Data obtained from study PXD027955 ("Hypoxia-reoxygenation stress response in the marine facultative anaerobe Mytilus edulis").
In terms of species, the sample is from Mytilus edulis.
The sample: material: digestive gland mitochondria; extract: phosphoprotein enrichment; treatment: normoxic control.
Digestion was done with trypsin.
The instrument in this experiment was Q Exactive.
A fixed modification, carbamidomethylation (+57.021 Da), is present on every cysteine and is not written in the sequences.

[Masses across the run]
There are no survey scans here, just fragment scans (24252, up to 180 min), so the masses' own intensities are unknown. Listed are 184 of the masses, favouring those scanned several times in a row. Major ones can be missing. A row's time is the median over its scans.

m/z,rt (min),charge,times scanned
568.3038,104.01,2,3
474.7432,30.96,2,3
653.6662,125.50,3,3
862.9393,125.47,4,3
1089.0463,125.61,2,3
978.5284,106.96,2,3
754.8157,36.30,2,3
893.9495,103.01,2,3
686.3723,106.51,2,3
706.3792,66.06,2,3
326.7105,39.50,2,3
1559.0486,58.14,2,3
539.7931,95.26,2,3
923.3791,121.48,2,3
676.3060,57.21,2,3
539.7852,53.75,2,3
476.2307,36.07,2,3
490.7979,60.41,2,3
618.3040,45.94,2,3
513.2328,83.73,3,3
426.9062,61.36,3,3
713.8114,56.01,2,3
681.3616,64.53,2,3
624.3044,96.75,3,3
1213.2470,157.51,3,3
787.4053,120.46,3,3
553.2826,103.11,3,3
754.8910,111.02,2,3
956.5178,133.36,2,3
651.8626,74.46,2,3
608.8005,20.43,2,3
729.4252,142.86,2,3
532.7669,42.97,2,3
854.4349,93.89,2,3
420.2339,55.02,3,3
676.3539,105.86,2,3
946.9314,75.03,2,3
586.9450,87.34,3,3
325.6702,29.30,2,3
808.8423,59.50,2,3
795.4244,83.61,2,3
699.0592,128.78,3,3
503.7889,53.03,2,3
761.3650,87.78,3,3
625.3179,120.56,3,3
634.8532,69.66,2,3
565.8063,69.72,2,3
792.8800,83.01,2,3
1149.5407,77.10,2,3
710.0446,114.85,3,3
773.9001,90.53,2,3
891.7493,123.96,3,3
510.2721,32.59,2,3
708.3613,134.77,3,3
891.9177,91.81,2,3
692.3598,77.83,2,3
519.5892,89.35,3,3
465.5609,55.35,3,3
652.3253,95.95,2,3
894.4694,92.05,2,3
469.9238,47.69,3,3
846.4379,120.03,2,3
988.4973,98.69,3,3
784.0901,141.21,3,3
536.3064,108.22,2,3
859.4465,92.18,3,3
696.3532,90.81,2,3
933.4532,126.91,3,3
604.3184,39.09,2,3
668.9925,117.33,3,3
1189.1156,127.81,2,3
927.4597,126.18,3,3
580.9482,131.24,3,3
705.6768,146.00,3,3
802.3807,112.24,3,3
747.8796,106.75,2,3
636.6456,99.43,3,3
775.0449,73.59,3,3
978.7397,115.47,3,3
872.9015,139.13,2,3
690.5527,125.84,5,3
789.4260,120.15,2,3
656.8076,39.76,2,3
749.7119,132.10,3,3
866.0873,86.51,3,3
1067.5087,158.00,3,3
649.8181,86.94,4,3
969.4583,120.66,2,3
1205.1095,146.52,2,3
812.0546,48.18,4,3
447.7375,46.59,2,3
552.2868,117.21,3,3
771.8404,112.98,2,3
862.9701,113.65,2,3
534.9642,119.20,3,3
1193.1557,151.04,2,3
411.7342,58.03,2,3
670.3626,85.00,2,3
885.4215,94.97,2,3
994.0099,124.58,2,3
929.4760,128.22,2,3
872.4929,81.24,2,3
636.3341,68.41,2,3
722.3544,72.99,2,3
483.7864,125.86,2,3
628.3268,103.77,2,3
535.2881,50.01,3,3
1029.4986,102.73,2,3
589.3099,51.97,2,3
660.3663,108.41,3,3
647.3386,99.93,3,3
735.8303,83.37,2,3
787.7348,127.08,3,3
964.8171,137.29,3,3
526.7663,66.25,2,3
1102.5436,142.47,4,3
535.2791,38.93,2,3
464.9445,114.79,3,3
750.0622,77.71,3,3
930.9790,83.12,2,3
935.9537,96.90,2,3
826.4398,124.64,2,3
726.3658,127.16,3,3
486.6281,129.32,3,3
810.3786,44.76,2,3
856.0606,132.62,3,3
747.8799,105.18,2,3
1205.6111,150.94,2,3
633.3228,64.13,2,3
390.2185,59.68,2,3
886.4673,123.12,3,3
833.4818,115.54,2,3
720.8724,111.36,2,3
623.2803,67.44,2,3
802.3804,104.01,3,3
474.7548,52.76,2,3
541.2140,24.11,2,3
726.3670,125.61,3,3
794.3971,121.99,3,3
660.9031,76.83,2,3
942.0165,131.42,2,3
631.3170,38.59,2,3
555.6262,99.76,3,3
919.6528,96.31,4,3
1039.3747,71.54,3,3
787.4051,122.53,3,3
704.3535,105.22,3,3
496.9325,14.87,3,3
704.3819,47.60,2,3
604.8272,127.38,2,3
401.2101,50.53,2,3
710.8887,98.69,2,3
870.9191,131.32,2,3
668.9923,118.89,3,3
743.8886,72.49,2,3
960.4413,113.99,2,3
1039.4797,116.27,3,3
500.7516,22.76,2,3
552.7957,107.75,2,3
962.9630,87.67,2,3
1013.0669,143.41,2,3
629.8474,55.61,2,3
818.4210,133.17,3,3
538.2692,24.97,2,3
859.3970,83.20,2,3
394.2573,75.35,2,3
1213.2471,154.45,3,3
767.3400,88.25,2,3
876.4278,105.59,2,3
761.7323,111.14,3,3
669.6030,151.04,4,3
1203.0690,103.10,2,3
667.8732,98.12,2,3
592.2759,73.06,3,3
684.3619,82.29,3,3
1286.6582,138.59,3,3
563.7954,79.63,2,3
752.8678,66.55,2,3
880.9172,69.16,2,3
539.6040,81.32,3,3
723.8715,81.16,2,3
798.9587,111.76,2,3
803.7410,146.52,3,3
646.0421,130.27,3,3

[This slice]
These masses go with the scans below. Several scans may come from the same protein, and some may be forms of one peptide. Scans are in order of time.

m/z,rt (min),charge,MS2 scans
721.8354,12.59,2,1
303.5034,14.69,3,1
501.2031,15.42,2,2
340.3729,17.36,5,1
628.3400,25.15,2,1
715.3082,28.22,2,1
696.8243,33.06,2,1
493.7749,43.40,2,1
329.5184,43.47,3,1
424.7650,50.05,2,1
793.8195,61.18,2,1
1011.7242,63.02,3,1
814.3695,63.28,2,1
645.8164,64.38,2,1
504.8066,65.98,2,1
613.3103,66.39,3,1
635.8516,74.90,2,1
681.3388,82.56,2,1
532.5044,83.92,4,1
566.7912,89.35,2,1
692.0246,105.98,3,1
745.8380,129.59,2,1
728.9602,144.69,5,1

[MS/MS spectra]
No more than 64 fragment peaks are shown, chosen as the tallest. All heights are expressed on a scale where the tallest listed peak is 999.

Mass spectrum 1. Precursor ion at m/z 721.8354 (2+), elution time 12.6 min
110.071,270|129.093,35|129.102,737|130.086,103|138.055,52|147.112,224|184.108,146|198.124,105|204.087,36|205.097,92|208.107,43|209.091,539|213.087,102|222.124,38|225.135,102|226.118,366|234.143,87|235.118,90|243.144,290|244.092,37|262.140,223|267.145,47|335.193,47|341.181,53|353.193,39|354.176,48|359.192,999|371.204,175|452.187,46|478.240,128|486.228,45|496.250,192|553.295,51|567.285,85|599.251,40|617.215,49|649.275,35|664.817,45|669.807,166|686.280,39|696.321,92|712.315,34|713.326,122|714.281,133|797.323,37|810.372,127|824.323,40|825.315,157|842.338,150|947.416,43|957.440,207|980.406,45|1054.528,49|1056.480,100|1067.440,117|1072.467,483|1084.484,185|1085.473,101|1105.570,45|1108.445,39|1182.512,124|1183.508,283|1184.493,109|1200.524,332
Proposed sequence: NKQDFNEAHPDK
Est. probability: 0.99
Fragment matches:
ion	m/z
Imm-H	110.07
y1-H2O	129.10
y1-NH3	130.09
y1	147.11
PD internal	213.09
b2-H2O	225.14
b2-NH3	226.12
HP internal	235.12
b2	243.14
QD internal	244.09
y2	262.14
y3-H2O	341.18
b3-H2O	353.19
b3-NH3	354.18
y3	359.19
b3	371.20
NEAH internal	452.19
y4-H2O	478.24
b4	486.23
y4	496.25
y5	567.29
y11 2+	664.82
y6	696.32
prec-NH3 2+	713.33
y7	810.37
b8	947.42
y8	957.44
a9	1056.48
b9-NH3	1067.44
y9	1072.47
b9	1084.48
y10-H2O	1182.51
y10-NH3	1183.51
y10	1200.52

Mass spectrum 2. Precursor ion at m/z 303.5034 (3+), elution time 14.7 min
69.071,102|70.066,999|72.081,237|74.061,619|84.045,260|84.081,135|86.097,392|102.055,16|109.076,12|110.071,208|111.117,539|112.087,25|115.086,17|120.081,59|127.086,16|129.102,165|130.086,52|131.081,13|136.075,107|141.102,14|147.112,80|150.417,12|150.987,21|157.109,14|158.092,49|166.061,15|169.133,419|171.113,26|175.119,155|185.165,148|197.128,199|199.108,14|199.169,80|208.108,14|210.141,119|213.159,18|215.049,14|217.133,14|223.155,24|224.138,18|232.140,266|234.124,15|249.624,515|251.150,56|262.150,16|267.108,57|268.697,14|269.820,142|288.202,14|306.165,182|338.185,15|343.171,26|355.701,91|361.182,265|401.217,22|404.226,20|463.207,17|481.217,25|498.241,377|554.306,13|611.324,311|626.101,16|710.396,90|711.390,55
Proposed sequence: TPVLHEGR
Est. probability: 0.99
Fragment matches:
ion	m/z
Imm-P	70.07
Imm-V	72.08
a1	74.06
Imm-E-H2O	84.05
Imm-L/I	86.10
Imm-E	102.06
Imm-H	110.07
Imm-R-NH3	112.09
y1-H2O	157.11
y1-NH3	158.09
PV-CO internal	169.13
a2	171.11
y1	175.12
VL-CO internal	185.17
PV internal	197.13
b2	199.11
VL internal	213.16
LH-CO internal	223.16
y2	232.14
y4 2+	249.62
LH internal	251.15
HE internal	267.11
y7 3+	269.82
y5 2+	306.17
y3-H2O	343.17
y6 2+	355.70
y3	361.18
y7 2+	404.23
y4-NH3	481.22
y4	498.24
y5	611.32
y6	710.40

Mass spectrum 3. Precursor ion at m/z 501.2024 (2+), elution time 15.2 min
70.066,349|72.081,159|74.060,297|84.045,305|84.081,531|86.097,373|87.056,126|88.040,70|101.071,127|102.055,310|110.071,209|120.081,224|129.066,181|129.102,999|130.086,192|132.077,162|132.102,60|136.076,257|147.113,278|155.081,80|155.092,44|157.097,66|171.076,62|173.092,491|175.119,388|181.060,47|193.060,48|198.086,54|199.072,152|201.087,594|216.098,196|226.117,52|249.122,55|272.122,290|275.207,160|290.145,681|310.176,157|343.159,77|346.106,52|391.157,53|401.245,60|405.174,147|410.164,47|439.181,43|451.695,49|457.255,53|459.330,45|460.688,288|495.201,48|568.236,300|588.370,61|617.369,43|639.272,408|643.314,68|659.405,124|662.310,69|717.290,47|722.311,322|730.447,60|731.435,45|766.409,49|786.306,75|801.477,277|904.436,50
Proposed sequence: TNM(+15.99)AYDDR
Est. probability: 0.99
Fragment matches:
ion	m/z
a1	74.06
Imm-N	87.06
Imm-D	88.04
Imm-Y	136.08
y1	175.12
b2-H2O	198.09
b2-NH3	199.07
b2	216.10
y2	290.15
b3-NH3	346.11
y3	405.17
y4	568.24
y5	639.27
y6-CH4SO	722.31
y6	786.31
Probable second peptide in the scan: AEAAAEALKK [z=2] - y1 147.11, b2 201.09, b3 272.12, y2 275.21, b4 343.16, y4 459.33, y5 588.37, y6 659.41, y7 730.45, y8 801.48

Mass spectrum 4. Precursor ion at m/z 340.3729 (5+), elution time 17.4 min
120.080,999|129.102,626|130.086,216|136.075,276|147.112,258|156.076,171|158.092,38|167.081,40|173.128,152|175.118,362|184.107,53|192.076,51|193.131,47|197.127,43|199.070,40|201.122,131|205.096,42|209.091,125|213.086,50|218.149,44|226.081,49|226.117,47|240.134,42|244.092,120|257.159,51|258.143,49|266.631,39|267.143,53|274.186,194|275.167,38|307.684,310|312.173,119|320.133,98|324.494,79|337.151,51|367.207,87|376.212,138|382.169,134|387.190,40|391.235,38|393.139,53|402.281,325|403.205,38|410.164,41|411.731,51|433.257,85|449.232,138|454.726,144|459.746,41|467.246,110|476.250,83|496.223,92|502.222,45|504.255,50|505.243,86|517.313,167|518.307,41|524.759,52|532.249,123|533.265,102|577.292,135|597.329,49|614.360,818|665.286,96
Proposed sequence: NKQDFNEAHPDKVR
Est. probability: 0.95
Fragment matches:
ion	m/z
Imm-F	120.08
y1-NH3	158.09
y1	175.12
y3-NH3 2+	193.13
PD internal	213.09
b2-NH3	226.12
QD internal	244.09
y2-NH3	257.16
y2	274.19
y5 2+	307.68
y6-H2O 2+	367.21
y6 2+	376.21
y3	402.28
y7 2+	411.73
y8-H2O 2+	467.25
y8 2+	476.25
y9-NH3 2+	524.76
y5-NH3	597.33
y5	614.36

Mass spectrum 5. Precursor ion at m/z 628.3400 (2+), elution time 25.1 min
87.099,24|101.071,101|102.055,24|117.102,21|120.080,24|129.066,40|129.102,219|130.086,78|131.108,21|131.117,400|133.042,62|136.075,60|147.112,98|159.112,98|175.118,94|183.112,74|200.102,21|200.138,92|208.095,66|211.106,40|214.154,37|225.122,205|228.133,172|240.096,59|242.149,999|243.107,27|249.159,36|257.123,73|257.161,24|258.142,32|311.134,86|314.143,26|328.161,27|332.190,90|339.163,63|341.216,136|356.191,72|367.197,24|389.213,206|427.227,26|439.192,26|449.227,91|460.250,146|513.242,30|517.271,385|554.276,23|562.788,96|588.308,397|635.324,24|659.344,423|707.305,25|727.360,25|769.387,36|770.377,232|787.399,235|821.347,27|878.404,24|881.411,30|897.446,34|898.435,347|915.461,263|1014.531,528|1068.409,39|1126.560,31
Proposed sequence: IQVQQAAGAGGQK
Est. probability: 0.99
Fragment matches:
ion	m/z
Imm-Q	101.07
AG internal	129.07
y1-H2O	129.10
y1-NH3	130.09
y1	147.11
QA internal	200.10
QV-CO internal	200.14
a2	214.15
b2-NH3	225.12
QV internal	228.13
b2	242.15
GGQ internal	243.11
QQ internal	257.12
y2-H2O	257.16
y2-NH3	258.14
AGGQ internal	314.14
QQA internal	328.16
y3	332.19
b3	341.22
QVQ internal	356.19
y4	389.21
VQQA internal	427.23
y5	460.25
y6	517.27
y7	588.31
y8	659.34
y9-NH3	770.38
y9	787.40
y10-NH3	898.44
y10	915.46
y11	1014.53

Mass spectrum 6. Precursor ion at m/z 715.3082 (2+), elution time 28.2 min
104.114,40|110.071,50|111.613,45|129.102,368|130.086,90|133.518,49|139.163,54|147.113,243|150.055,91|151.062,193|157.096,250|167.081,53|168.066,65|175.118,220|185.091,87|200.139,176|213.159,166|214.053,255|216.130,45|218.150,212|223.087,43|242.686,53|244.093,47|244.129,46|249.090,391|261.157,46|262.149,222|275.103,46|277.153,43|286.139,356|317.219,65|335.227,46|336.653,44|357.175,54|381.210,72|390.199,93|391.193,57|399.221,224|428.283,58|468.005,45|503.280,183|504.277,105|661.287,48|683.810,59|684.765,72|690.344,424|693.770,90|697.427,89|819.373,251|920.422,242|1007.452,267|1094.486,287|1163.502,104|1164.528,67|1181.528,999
Proposed sequence: TM(+15.99)SSSTEGELESR
Est. probability: 0.99
Fragment matches:
ion	m/z
y1	175.12
b2-CH4SO	185.09
b2	249.09
y2	262.15
y3	391.19
y4	504.28
y6	690.34
y7	819.37
y8	920.42
y9	1007.45
y10	1094.49
y11-H2O	1163.50
y11	1181.53

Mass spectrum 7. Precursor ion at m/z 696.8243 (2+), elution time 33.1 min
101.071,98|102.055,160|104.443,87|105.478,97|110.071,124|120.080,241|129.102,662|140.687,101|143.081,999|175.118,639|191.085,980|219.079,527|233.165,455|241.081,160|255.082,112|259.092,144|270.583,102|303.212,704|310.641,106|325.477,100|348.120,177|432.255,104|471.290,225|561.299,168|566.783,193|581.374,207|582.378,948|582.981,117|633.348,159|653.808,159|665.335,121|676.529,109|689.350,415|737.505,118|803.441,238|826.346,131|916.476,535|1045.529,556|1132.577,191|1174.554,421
Proposed sequence: SMEENLQEEKR
Est. probability: 0.99
Fragment matches:
ion	m/z
Imm-Q	101.07
Imm-E	102.06
y1	175.12
a2	191.09
b2	219.08
EE-H2O internal	241.08
EE internal	259.09
y2	303.21
b3	348.12
y3	432.26
y4	561.30
y5	689.35
y7	916.48
y8	1045.53
y9	1174.55

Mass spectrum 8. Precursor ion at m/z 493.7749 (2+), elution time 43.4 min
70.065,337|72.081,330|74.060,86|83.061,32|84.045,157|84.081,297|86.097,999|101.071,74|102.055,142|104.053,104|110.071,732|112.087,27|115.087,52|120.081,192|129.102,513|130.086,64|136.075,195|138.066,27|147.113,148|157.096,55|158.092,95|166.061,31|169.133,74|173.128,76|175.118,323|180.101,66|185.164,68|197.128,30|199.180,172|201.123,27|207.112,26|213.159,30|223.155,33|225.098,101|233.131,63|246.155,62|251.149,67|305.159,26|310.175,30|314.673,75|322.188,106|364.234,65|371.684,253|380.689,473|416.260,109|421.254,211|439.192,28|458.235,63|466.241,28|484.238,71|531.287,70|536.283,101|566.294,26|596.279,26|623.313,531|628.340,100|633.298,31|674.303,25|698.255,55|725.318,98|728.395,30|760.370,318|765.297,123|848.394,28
Proposed sequence: IIHSDVFR
Est. probability: 0.99
Fragment matches:
ion	m/z
Imm-V	72.08
Imm-L/I	86.10
Imm-H	110.07
Imm-R-NH3	112.09
Imm-F	120.08
y1-NH3	158.09
y1	175.12
a2	199.18
IH-CO internal	223.16
HS internal	225.10
IH internal	251.15
y2-NH3	305.16
y2	322.19
b3	364.23
y6-H2O 2+	371.68
y6 2+	380.69
y3	421.25
HSDV internal	439.19
y4	536.28
b5	566.29
y5	623.31
y6	760.37

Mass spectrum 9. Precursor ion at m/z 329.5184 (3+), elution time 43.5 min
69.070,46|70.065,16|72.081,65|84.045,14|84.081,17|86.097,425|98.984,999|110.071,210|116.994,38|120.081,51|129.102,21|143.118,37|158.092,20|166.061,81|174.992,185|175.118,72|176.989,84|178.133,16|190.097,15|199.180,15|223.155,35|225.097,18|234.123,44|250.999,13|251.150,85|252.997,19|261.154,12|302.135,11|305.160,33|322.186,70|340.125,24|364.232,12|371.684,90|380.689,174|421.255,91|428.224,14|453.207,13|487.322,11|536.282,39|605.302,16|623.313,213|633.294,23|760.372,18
Same neutral mass as scan 8, in a different charge state and at about the same time. The peaks in common include scan 8's b3, y1, y2, y3, y4, y5, y6 and y6 2+.
Proposed sequence: IIHSDVFR
Est. probability: 0.99
Fragment matches:
ion	m/z
Imm-V	72.08
Imm-L/I	86.10
Imm-H	110.07
Imm-F	120.08
y1-NH3	158.09
y1	175.12
a2	199.18
IH-CO internal	223.16
HS internal	225.10
IH internal	251.15
SDV internal	302.14
y2-NH3	305.16
y2	322.19
HSD internal	340.13
b3	364.23
y6-H2O 2+	371.68
y6 2+	380.69
y3	421.26
y7-H2O 2+	428.22
IHSD internal	453.21
y4	536.28
y5-H2O	605.30
y5	623.31
y6	760.37

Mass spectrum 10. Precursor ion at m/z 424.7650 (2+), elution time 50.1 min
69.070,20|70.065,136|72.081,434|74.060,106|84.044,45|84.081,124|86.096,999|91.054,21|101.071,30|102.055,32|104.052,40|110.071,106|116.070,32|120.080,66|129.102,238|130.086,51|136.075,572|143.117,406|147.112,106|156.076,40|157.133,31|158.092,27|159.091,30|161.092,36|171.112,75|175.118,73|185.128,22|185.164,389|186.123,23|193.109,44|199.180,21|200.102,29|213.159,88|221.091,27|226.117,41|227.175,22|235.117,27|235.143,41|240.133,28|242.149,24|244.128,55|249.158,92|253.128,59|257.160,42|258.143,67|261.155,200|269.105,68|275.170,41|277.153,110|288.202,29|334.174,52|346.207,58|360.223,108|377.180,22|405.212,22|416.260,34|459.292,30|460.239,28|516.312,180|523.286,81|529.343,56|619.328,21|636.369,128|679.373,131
Proposed sequence: VILYVNK
Est. probability: 0.98
Fragment matches:
ion	m/z
Imm-V	72.08
Imm-K-NH3	84.08
Imm-L/I	86.10
y1-H2O	129.10
y1-NH3	130.09
Imm-Y	136.08
y1	147.11
a2	185.16
IL-CO internal	199.18
b2	213.16
IL internal	227.18
y2-NH3	244.13
LY-CO internal	249.16
y2	261.16
LY internal	277.15
y3	360.22
YVN internal	377.18
y4	523.29
y5	636.37

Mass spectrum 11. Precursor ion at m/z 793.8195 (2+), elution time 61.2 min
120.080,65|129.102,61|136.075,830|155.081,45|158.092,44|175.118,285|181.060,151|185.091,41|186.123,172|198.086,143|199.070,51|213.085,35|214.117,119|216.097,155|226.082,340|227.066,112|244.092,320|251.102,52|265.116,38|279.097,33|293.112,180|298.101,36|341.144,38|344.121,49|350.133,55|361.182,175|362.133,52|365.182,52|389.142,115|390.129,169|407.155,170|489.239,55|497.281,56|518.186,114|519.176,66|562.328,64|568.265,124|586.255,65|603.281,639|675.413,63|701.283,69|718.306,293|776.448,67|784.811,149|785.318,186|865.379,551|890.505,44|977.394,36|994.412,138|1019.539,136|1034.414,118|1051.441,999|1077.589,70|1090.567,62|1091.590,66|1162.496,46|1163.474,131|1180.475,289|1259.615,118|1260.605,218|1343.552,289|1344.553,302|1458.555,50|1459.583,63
Proposed sequence: QDYEGEFDNQGER
Est. probability: 0.99
Fragment matches:
ion	m/z
Imm-F	120.08
Imm-Y	136.08
y1-NH3	158.09
y1	175.12
a2	216.10
b2-H2O	226.08
b2-NH3	227.07
b2	244.09
DY-CO internal	251.10
YE-CO internal	265.12
DY internal	279.10
YE internal	293.11
YEG internal	350.13
y3	361.18
b3-H2O	389.14
b3-NH3	390.13
b3	407.16
y4	489.24
b4-H2O	518.19
b4-NH3	519.18
y5-NH3	586.26
y5	603.28
y6-NH3	701.28
y6	718.31
prec-H2O 2+	784.81
prec-H2O 2+ M+1	785.32
y7	865.38
y8-NH3	977.39
y8	994.41
y9-NH3	1034.41
y9	1051.44
y10	1180.48
y11	1343.55
y11 M+1	1344.55
y12	1458.56

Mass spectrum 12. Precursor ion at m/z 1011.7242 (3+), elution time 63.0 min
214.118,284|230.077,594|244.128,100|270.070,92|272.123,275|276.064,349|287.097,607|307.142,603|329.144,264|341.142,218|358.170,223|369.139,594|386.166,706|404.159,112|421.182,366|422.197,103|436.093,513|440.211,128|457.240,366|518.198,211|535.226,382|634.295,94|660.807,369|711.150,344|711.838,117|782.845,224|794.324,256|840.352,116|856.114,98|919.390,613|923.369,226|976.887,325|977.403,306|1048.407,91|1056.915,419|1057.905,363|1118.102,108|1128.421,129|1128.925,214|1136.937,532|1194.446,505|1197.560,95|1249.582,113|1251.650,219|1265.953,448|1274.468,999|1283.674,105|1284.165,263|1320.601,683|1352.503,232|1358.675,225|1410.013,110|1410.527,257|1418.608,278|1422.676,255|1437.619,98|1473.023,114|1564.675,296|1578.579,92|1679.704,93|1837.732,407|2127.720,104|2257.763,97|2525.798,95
Proposed sequence: VNDGVCDCCDGTDEDAGRIECVNNCK via the M+1 peak
Est. probability: 0.99
Fragment matches:
ion	m/z
b2	214.12
ND internal	230.08
DGV internal	272.12
CD internal	276.06
NDG internal	287.10
y2	307.14
b3	329.14
a4	358.17
b4-NH3	369.14
b4	386.17
y3-NH3	404.16
y3	421.18
CDC internal	436.09
y4-NH3	518.20
y4	535.23
y5	634.30
y11 2+	660.81
y13 2+	782.85
y6	794.32
y14 2+	840.35
y16 2+	919.39
y7	923.37
y18-NH3 2+	1048.41
y18 2+	1056.92
y19-NH3 2+	1128.42
y19-NH3 2+ M+1	1128.93
y19 2+	1136.94
y20 2+	1194.45
y10	1249.58
y21-NH3 2+	1265.95
y21 2+	1274.47
y11	1320.60
y23 2+	1352.50
y24 2+	1410.01
y24 2+ M+1	1410.53
y12-NH3	1418.61
y13	1564.68
y14	1679.70

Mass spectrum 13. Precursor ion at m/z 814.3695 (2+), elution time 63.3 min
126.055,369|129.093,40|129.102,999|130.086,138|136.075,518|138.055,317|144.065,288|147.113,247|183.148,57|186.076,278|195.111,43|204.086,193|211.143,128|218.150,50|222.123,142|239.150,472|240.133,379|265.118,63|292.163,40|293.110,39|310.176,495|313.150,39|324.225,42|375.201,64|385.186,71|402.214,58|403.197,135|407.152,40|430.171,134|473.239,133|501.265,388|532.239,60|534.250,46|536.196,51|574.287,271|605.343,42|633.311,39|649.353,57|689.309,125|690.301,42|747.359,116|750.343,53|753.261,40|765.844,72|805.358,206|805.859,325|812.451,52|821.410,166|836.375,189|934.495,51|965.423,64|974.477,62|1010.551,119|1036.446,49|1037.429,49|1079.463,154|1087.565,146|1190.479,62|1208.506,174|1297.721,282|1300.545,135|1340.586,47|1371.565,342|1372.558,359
Proposed sequence: QKYENEFDTYYK
Est. probability: 0.99
Fragment matches:
ion	m/z
y1-H2O	129.10
y1-NH3	130.09
Imm-Y	136.08
y1	147.11
b2-H2O	239.15
b2-NH3	240.13
TY internal	265.12
y2-H2O	292.16
YE internal	293.11
y2	310.18
b3-H2O	402.21
b3-NH3	403.20
YEN internal	407.15
y3	473.24
b4-NH3	532.24
YENE internal	536.20
y4	574.29
y5	689.31
y11 2+	750.34
prec-H2O 2+	805.36
prec-NH3 2+	805.86
y6	836.38
y7	965.42
b8-H2O	1036.45
b8-NH3	1037.43
y8	1079.46
y9	1208.51
b10-H2O	1300.55
y10	1371.57
y10 M+1	1372.56

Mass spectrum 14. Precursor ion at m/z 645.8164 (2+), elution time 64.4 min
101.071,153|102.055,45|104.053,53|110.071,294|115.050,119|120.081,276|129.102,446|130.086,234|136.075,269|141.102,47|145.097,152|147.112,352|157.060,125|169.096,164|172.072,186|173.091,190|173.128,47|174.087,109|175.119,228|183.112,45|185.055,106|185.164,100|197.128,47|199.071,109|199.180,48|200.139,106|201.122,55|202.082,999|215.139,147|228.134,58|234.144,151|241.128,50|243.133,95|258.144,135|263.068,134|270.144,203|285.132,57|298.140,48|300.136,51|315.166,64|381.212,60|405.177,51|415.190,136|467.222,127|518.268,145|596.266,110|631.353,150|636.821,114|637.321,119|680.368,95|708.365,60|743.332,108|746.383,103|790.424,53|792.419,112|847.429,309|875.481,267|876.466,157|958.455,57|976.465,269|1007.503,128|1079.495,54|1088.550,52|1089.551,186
Proposed sequence: SNLETDLHFSK
Est. probability: 0.90
Fragment matches:
ion	m/z
Imm-E	102.06
Imm-H	110.07
Imm-F	120.08
y1-H2O	129.10
y1-NH3	130.09
y1	147.11
a2	174.09
b2-NH3	185.06
NL-CO internal	200.14
b2	202.08
LE-CO internal	215.14
NL internal	228.13
y2	234.14
LE internal	243.13
HF internal	285.13
b3-NH3	298.14
b3	315.17
y3	381.21
TDLH internal	467.22
y4	518.27
y5	631.35
y6	746.38
y7	847.43
y8-H2O	958.46
y8	976.47
y9	1089.55

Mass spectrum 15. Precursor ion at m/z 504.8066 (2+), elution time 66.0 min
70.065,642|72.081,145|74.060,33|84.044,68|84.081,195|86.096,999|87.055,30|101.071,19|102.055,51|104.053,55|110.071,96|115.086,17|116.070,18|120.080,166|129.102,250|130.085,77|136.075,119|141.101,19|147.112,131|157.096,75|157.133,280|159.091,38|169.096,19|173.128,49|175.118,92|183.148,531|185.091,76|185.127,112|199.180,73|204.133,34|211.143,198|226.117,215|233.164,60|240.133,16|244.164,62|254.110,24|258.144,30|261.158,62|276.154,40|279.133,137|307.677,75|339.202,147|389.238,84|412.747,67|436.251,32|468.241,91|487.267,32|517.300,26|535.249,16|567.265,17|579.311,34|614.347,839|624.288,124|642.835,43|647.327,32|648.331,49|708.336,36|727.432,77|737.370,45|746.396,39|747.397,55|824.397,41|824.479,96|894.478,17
Proposed sequence: LAPLPQIEK
Est. probability: 0.99
Fragment matches:
ion	m/z
Imm-P	70.07
Imm-E-H2O	84.04
Imm-K-NH3	84.08
Imm-L/I	86.10
Imm-Q	101.07
Imm-E	102.06
y1-H2O	129.10
y1-NH3	130.09
AP-CO internal	141.10
y1	147.11
a2	157.13
AP internal	169.10
PL-CO internal	183.15
b2	185.13
PL internal	211.14
PQ internal	226.12
y2-H2O	258.14
y2	276.15
y5 2+	307.68
LPQ internal	339.20
y3	389.24
y7 2+	412.75
PLPQ internal	436.25
PQIE internal	468.24
y4	517.30
y5	614.35
y6	727.43
y7	824.48

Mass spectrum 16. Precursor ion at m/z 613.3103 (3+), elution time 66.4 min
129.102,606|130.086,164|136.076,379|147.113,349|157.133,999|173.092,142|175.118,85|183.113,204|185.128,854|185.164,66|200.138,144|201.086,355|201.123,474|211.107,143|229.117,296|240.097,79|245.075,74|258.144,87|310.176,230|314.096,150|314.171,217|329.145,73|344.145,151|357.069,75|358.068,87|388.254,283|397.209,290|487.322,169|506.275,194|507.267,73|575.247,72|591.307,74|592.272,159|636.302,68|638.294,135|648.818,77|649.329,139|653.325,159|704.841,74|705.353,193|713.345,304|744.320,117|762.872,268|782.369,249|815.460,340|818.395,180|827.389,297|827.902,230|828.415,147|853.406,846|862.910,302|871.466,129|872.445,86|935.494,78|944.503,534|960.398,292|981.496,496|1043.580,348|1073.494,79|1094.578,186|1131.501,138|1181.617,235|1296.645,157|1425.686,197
Proposed sequence: LAEVEDSLKAEQQSYK
Est. probability: 0.99
Fragment matches:
ion	m/z
y1-H2O	129.10
y1-NH3	130.09
Imm-Y	136.08
y1	147.11
a2	157.13
AE-CO internal	173.09
SL-H2O internal	183.11
b2	185.13
KA internal	200.14
AE internal	201.09
SL internal	201.12
EV-H2O internal	211.11
EV internal	229.12
ED internal	245.08
y2	310.18
b3	314.17
AEQ internal	329.15
VED internal	344.15
y3	397.21
y10 2+	591.31
y5-NH3	636.30
y11 2+	648.82
y5	653.33
y12-NH3 2+	704.84
y12 2+	713.35
y13 2+	762.87
y6	782.37
y14-H2O 2+	818.40
y14 2+	827.39
y7	853.41
y15 2+	862.91
y8	981.50
y9	1094.58
y10	1181.62
y11	1296.65
y12	1425.69

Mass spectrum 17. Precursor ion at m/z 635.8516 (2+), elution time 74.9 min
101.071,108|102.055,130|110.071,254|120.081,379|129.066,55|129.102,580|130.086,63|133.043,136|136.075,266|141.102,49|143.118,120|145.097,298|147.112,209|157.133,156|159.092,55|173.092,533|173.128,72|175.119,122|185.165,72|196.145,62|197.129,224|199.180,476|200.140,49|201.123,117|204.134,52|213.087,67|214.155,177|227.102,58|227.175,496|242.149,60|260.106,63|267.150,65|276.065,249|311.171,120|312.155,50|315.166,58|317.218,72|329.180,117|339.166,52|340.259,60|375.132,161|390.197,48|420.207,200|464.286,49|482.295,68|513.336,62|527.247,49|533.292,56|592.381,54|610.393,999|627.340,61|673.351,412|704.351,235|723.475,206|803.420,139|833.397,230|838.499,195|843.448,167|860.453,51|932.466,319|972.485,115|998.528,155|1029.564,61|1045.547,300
Proposed sequence: TAVCDIPPVGLK via the M+1 peak
Est. probability: 0.90
Competing matches: QLSVGLPSVNEK - 0.05
Fragment matches (best match):
ion	m/z
y1-H2O	129.10
y1-NH3	130.09
Imm-C(cam)	133.04
a2	145.10
y1	147.11
b2	173.09
y3	317.22
VCD internal	375.13
PPVGL internal	464.29
y5	513.34
y6	610.39
y7	723.48
y8	838.50
y9	998.53

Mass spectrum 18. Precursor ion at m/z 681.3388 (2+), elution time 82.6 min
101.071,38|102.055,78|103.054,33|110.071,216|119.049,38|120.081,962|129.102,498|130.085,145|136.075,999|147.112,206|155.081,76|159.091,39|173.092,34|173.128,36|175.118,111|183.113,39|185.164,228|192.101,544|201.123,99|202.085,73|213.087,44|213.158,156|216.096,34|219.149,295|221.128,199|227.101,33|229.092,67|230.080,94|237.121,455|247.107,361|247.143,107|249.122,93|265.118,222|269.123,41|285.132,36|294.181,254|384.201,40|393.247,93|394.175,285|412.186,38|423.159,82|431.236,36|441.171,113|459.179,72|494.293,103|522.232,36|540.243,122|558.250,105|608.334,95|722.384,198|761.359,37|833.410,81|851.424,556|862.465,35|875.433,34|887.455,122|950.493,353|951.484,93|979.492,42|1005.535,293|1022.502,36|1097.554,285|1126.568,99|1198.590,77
Proposed sequence: YTFVENNTVFK
Est. probability: 0.99
Fragment matches:
ion	m/z
Imm-E	102.06
Imm-F	120.08
y1-H2O	129.10
y1-NH3	130.09
Imm-Y	136.08
y1	147.11
TV-CO internal	173.13
TV-H2O internal	183.11
TV internal	201.12
NT internal	216.10
FV-CO internal	219.15
TF-CO internal	221.13
NN internal	229.09
a2	237.12
b2-H2O	247.11
FV internal	247.14
TF internal	249.12
b2	265.12
y2	294.18
y3	393.25
b3-H2O	394.18
b3	412.19
ENNT internal	459.18
y4	494.29
y5	608.33
y6	722.38
y7-H2O	833.41
y7	851.42
y8	950.49
y9	1097.55
y10	1198.59

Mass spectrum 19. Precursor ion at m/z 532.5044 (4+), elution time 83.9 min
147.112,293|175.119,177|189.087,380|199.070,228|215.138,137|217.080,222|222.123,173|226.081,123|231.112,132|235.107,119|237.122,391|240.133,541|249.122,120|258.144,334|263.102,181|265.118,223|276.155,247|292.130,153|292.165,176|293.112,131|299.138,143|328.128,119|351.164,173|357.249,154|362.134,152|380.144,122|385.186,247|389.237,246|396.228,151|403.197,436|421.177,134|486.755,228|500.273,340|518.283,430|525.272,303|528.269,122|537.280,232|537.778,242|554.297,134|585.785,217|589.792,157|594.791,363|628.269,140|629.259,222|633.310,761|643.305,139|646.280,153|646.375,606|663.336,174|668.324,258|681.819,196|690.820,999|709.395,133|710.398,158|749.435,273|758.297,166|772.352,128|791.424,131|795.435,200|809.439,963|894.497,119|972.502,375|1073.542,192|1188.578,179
Relative to scan 13, the neutral mass is about 499.26 Da heavier. The peaks in common include that scan's y1. Moved by the same mass: that scan's y2 to 809.44 (y6 here), y3 to 972.50 (y7 here), y4 to 1073.54 (y8 here), y5 to 1188.58 (y9 here).
Proposed sequence: QKYENEFDTYYKELEK
Est. probability: 0.99
Fragment matches:
ion	m/z
y1	147.11
DT-CO internal	189.09
DT-H2O internal	199.07
DT internal	217.08
FD-CO internal	235.11
TY-CO internal	237.12
b2-NH3	240.13
y2-H2O	258.14
FD internal	263.10
TY internal	265.12
y2	276.16
KY internal	292.17
YE internal	293.11
DTY-H2O internal	362.13
DTY internal	380.14
y3	389.24
b3-NH3	403.20
y7 2+	486.76
y4-H2O	500.27
y4	518.28
y8-H2O 2+	528.27
y8 2+	537.28
y8 2+ M+1	537.78
y9-H2O 2+	585.79
y9 2+	594.79
b5-NH3	646.28
y5	646.38
y10 2+	668.32
y6-H2O	791.42
y6	809.44
y7	972.50
y8	1073.54
y9	1188.58

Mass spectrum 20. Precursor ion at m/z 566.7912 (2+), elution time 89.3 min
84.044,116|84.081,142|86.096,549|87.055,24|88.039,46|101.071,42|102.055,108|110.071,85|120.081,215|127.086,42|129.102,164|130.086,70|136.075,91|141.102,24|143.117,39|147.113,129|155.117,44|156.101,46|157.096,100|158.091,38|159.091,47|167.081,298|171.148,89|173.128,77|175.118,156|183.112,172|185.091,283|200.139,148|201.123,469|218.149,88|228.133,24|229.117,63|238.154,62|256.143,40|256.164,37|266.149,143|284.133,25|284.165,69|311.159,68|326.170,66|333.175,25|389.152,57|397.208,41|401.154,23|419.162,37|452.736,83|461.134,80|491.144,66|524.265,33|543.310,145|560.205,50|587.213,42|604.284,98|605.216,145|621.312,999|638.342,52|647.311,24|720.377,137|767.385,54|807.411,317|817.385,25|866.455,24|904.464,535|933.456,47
Proposed sequence: EVPSVPWYR
Est. probability: 0.99
Fragment matches:
ion	m/z
Imm-E-H2O	84.04
a1	102.06
Imm-Y	136.08
PS-CO internal	157.10
y1-NH3	158.09
Imm-W	159.09
PS-H2O internal	167.08
y1	175.12
PS internal	185.09
a2	201.12
b2	229.12
y4 2+	311.16
b3	326.17
y7 2+	452.74
y4-NH3	604.28
y4	621.31
y5	720.38
y6	807.41
y7	904.46

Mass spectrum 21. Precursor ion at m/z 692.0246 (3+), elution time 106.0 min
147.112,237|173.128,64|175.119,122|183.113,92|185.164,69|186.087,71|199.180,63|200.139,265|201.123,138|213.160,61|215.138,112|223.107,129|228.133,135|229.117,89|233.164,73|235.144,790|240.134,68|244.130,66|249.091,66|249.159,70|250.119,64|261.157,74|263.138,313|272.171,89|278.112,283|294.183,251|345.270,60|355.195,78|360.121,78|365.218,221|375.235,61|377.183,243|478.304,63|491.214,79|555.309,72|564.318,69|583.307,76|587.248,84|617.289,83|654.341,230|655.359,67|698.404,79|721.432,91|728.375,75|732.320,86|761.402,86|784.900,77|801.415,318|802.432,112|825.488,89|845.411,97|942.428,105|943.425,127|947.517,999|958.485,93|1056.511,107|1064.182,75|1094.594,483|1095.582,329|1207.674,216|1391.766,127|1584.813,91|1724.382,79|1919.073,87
Proposed sequence: unknown

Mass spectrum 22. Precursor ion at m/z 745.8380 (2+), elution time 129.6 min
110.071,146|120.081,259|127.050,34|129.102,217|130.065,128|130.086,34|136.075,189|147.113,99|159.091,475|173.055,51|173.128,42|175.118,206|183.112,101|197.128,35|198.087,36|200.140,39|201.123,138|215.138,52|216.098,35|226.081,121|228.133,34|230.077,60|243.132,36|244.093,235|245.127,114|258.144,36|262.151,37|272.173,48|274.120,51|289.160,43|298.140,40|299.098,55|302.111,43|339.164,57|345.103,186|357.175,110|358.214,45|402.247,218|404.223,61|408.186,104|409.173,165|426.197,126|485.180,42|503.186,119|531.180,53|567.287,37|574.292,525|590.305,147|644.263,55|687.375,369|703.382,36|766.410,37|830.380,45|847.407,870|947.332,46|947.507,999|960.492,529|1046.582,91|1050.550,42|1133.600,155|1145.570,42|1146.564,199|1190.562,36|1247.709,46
Proposed sequence: N(+0.98)GGDWLCIGDINR
Est. probability: 0.99
Fragment matches:
ion	m/z
Imm-W	159.09
b2	173.06
y1	175.12
IN-CO internal	200.14
IN internal	228.13
b3	230.08
LC internal	274.12
y2	289.16
DW internal	302.11
b4	345.10
y3	402.25
a5	503.19
b5	531.18
y5	574.29
b6	644.26
y6	687.38
y7-NH3	830.38
y7	847.41
y8	960.49
y9	1146.56

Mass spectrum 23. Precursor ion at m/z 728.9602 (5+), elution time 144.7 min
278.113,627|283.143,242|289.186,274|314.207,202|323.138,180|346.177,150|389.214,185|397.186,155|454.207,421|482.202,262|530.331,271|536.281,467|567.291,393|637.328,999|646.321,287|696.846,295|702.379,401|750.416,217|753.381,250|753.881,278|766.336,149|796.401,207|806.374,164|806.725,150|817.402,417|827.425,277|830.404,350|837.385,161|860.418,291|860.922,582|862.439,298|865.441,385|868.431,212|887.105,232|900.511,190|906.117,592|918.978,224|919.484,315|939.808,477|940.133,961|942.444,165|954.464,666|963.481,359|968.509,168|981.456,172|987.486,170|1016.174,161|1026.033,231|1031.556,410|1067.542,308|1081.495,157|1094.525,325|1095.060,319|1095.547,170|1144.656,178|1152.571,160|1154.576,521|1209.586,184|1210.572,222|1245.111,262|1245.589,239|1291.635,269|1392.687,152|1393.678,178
Proposed sequence: GGYFGISAATGGLADDHDVLAFLTHSLHDGDQLAAK
Est. probability: 0.99
Fragment matches:
ion	m/z
b3	278.11
y3	289.19
a5	454.21
b5	482.20
y5	530.33
y12 2+	646.32
y13 2+	696.85
y7	702.38
y14 2+	753.38
y14 2+ M+1	753.88
b9-H2O	806.37
y22 3+	806.73
y8	817.40
y23 3+	830.40
y16 2+	862.44
y25 3+	887.11
y26 3+	906.12
y17 2+	918.98
y17 2+ M+1	919.48
y27 3+	939.81
y9	954.46
y28 3+	963.48
y18 2+	968.51
y30 3+	1016.17
y19 2+	1026.03
y10	1067.54
b13	1152.57
y11	1154.58
y22 2+	1209.59
y23 2+	1245.11
y12	1291.64
y13	1392.69
Probable second peptide in the scan: VDLGDVHFLHLTDGAEYYDITFVDR [z=4] - y3 389.21, y4 536.28, y5 637.33, y6 750.42, y7 865.44

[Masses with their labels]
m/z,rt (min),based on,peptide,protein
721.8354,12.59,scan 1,NKQDFNEAHPDK,a variant or close relative of LMAN1 (A0A8S3U7N4)
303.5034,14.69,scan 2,TPVLHEGR,DNASE2 (A0A8S3TYD3)
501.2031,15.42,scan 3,TNM(+15.99)AYDDR,Transmembrane 9 superfamily member (A0A8S3QA49)
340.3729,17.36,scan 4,NKQDFNEAHPDKVR,a variant or close relative of LMAN1 (A0A8S3U7N4)
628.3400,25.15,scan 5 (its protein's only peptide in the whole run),IQVQQAAGAGGQK,Uncharacterized protein (A0A8S3TJJ4) (rests on one peptide)
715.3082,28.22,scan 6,TM(+15.99)SSSTEGELESR,Golgin subfamily A member 5 (A0A8S3Q686)
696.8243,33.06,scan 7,SMEENLQEEKR,Golgin subfamily A member 5 (A0A8S3Q686)
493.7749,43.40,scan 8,IIHSDVFR,Transmembrane 9 superfamily member (A0A8S3QA49)
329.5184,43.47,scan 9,IIHSDVFR,Transmembrane 9 superfamily member (A0A8S3QA49)
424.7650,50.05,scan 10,VILYVNK,Transmembrane 9 superfamily member (A0A8S3QA49)
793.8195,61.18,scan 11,QDYEGEFDNQGER,LMAN1 (A0A8S3U7N4)
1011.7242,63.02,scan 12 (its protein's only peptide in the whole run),VNDGVCDCCDGTDEDAGRIECVNNCK via the M+1 peak,PRKCSH (A0A8S3T7Z8) (rests on one peptide)
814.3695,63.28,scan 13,QKYENEFDTYYK,LMAN1 (A0A8S3U7N4)
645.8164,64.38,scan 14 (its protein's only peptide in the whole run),SNLETDLHFSK,SLC37A1_2 (A0A8S3UAH7) (rests on one peptide)
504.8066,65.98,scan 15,LAPLPQIEK,LACTB2 (A0A8S3U0L6)
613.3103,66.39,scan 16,LAEVEDSLKAEQQSYK,Golgin subfamily A member 5 (A0A8S3Q686)
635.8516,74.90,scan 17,TAVCDIPPVGLK via the M+1 peak,Tubulin beta chain (A0A8S3QAI2)
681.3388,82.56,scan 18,YTFVENNTVFK,LACTB2 (A0A8S3U0L6)
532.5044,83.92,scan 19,QKYENEFDTYYKELEK,LMAN1 (A0A8S3U7N4)
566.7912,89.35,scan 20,EVPSVPWYR,Transmembrane 9 superfamily member (A0A8S3QA49)
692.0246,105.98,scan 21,not assigned,-
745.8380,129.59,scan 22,N(+0.98)GGDWLCIGDINR,DNASE2 (A0A8S3TYD3)
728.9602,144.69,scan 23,GGYFGISAATGGLADDHDVLAFLTHSLHDGDQLAAK,a variant or close relative of LMAN1 (A0A8S3U7N4)

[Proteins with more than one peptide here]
- Scans 1, 4, 11, 13, 19 and 23: 6 peptides of LMAN1 (MEDL_54043, A0A8S3U7N4) or of its close relatives.
- Scans 2 and 22: 2 peptides of DNASE2 (MEDL_49018, A0A8S3TYD3). These scans cover residues 21-28 and 282-294 of its 333 residues.
- Scans 3, 8, 9, 10 and 20: 4 peptides of Transmembrane 9 superfamily member (MEDL_6781, A0A8S3QA49). These scans cover residues 27-33, 194-201, 270-277 and 410-418 of its 563 residues.
- Scans 6, 7 and 16: 3 peptides of Golgin subfamily A member 5 (MEDL_7159, A0A8S3Q686). These scans cover residues 371-386, 515-525 and 577-589 of its 732 residues.
- Scans 15 and 18: 2 peptides of LACTB2 (MEDL_51261, A0A8S3U0L6). These scans cover residues 7-15 and 124-134 of its 319 residues.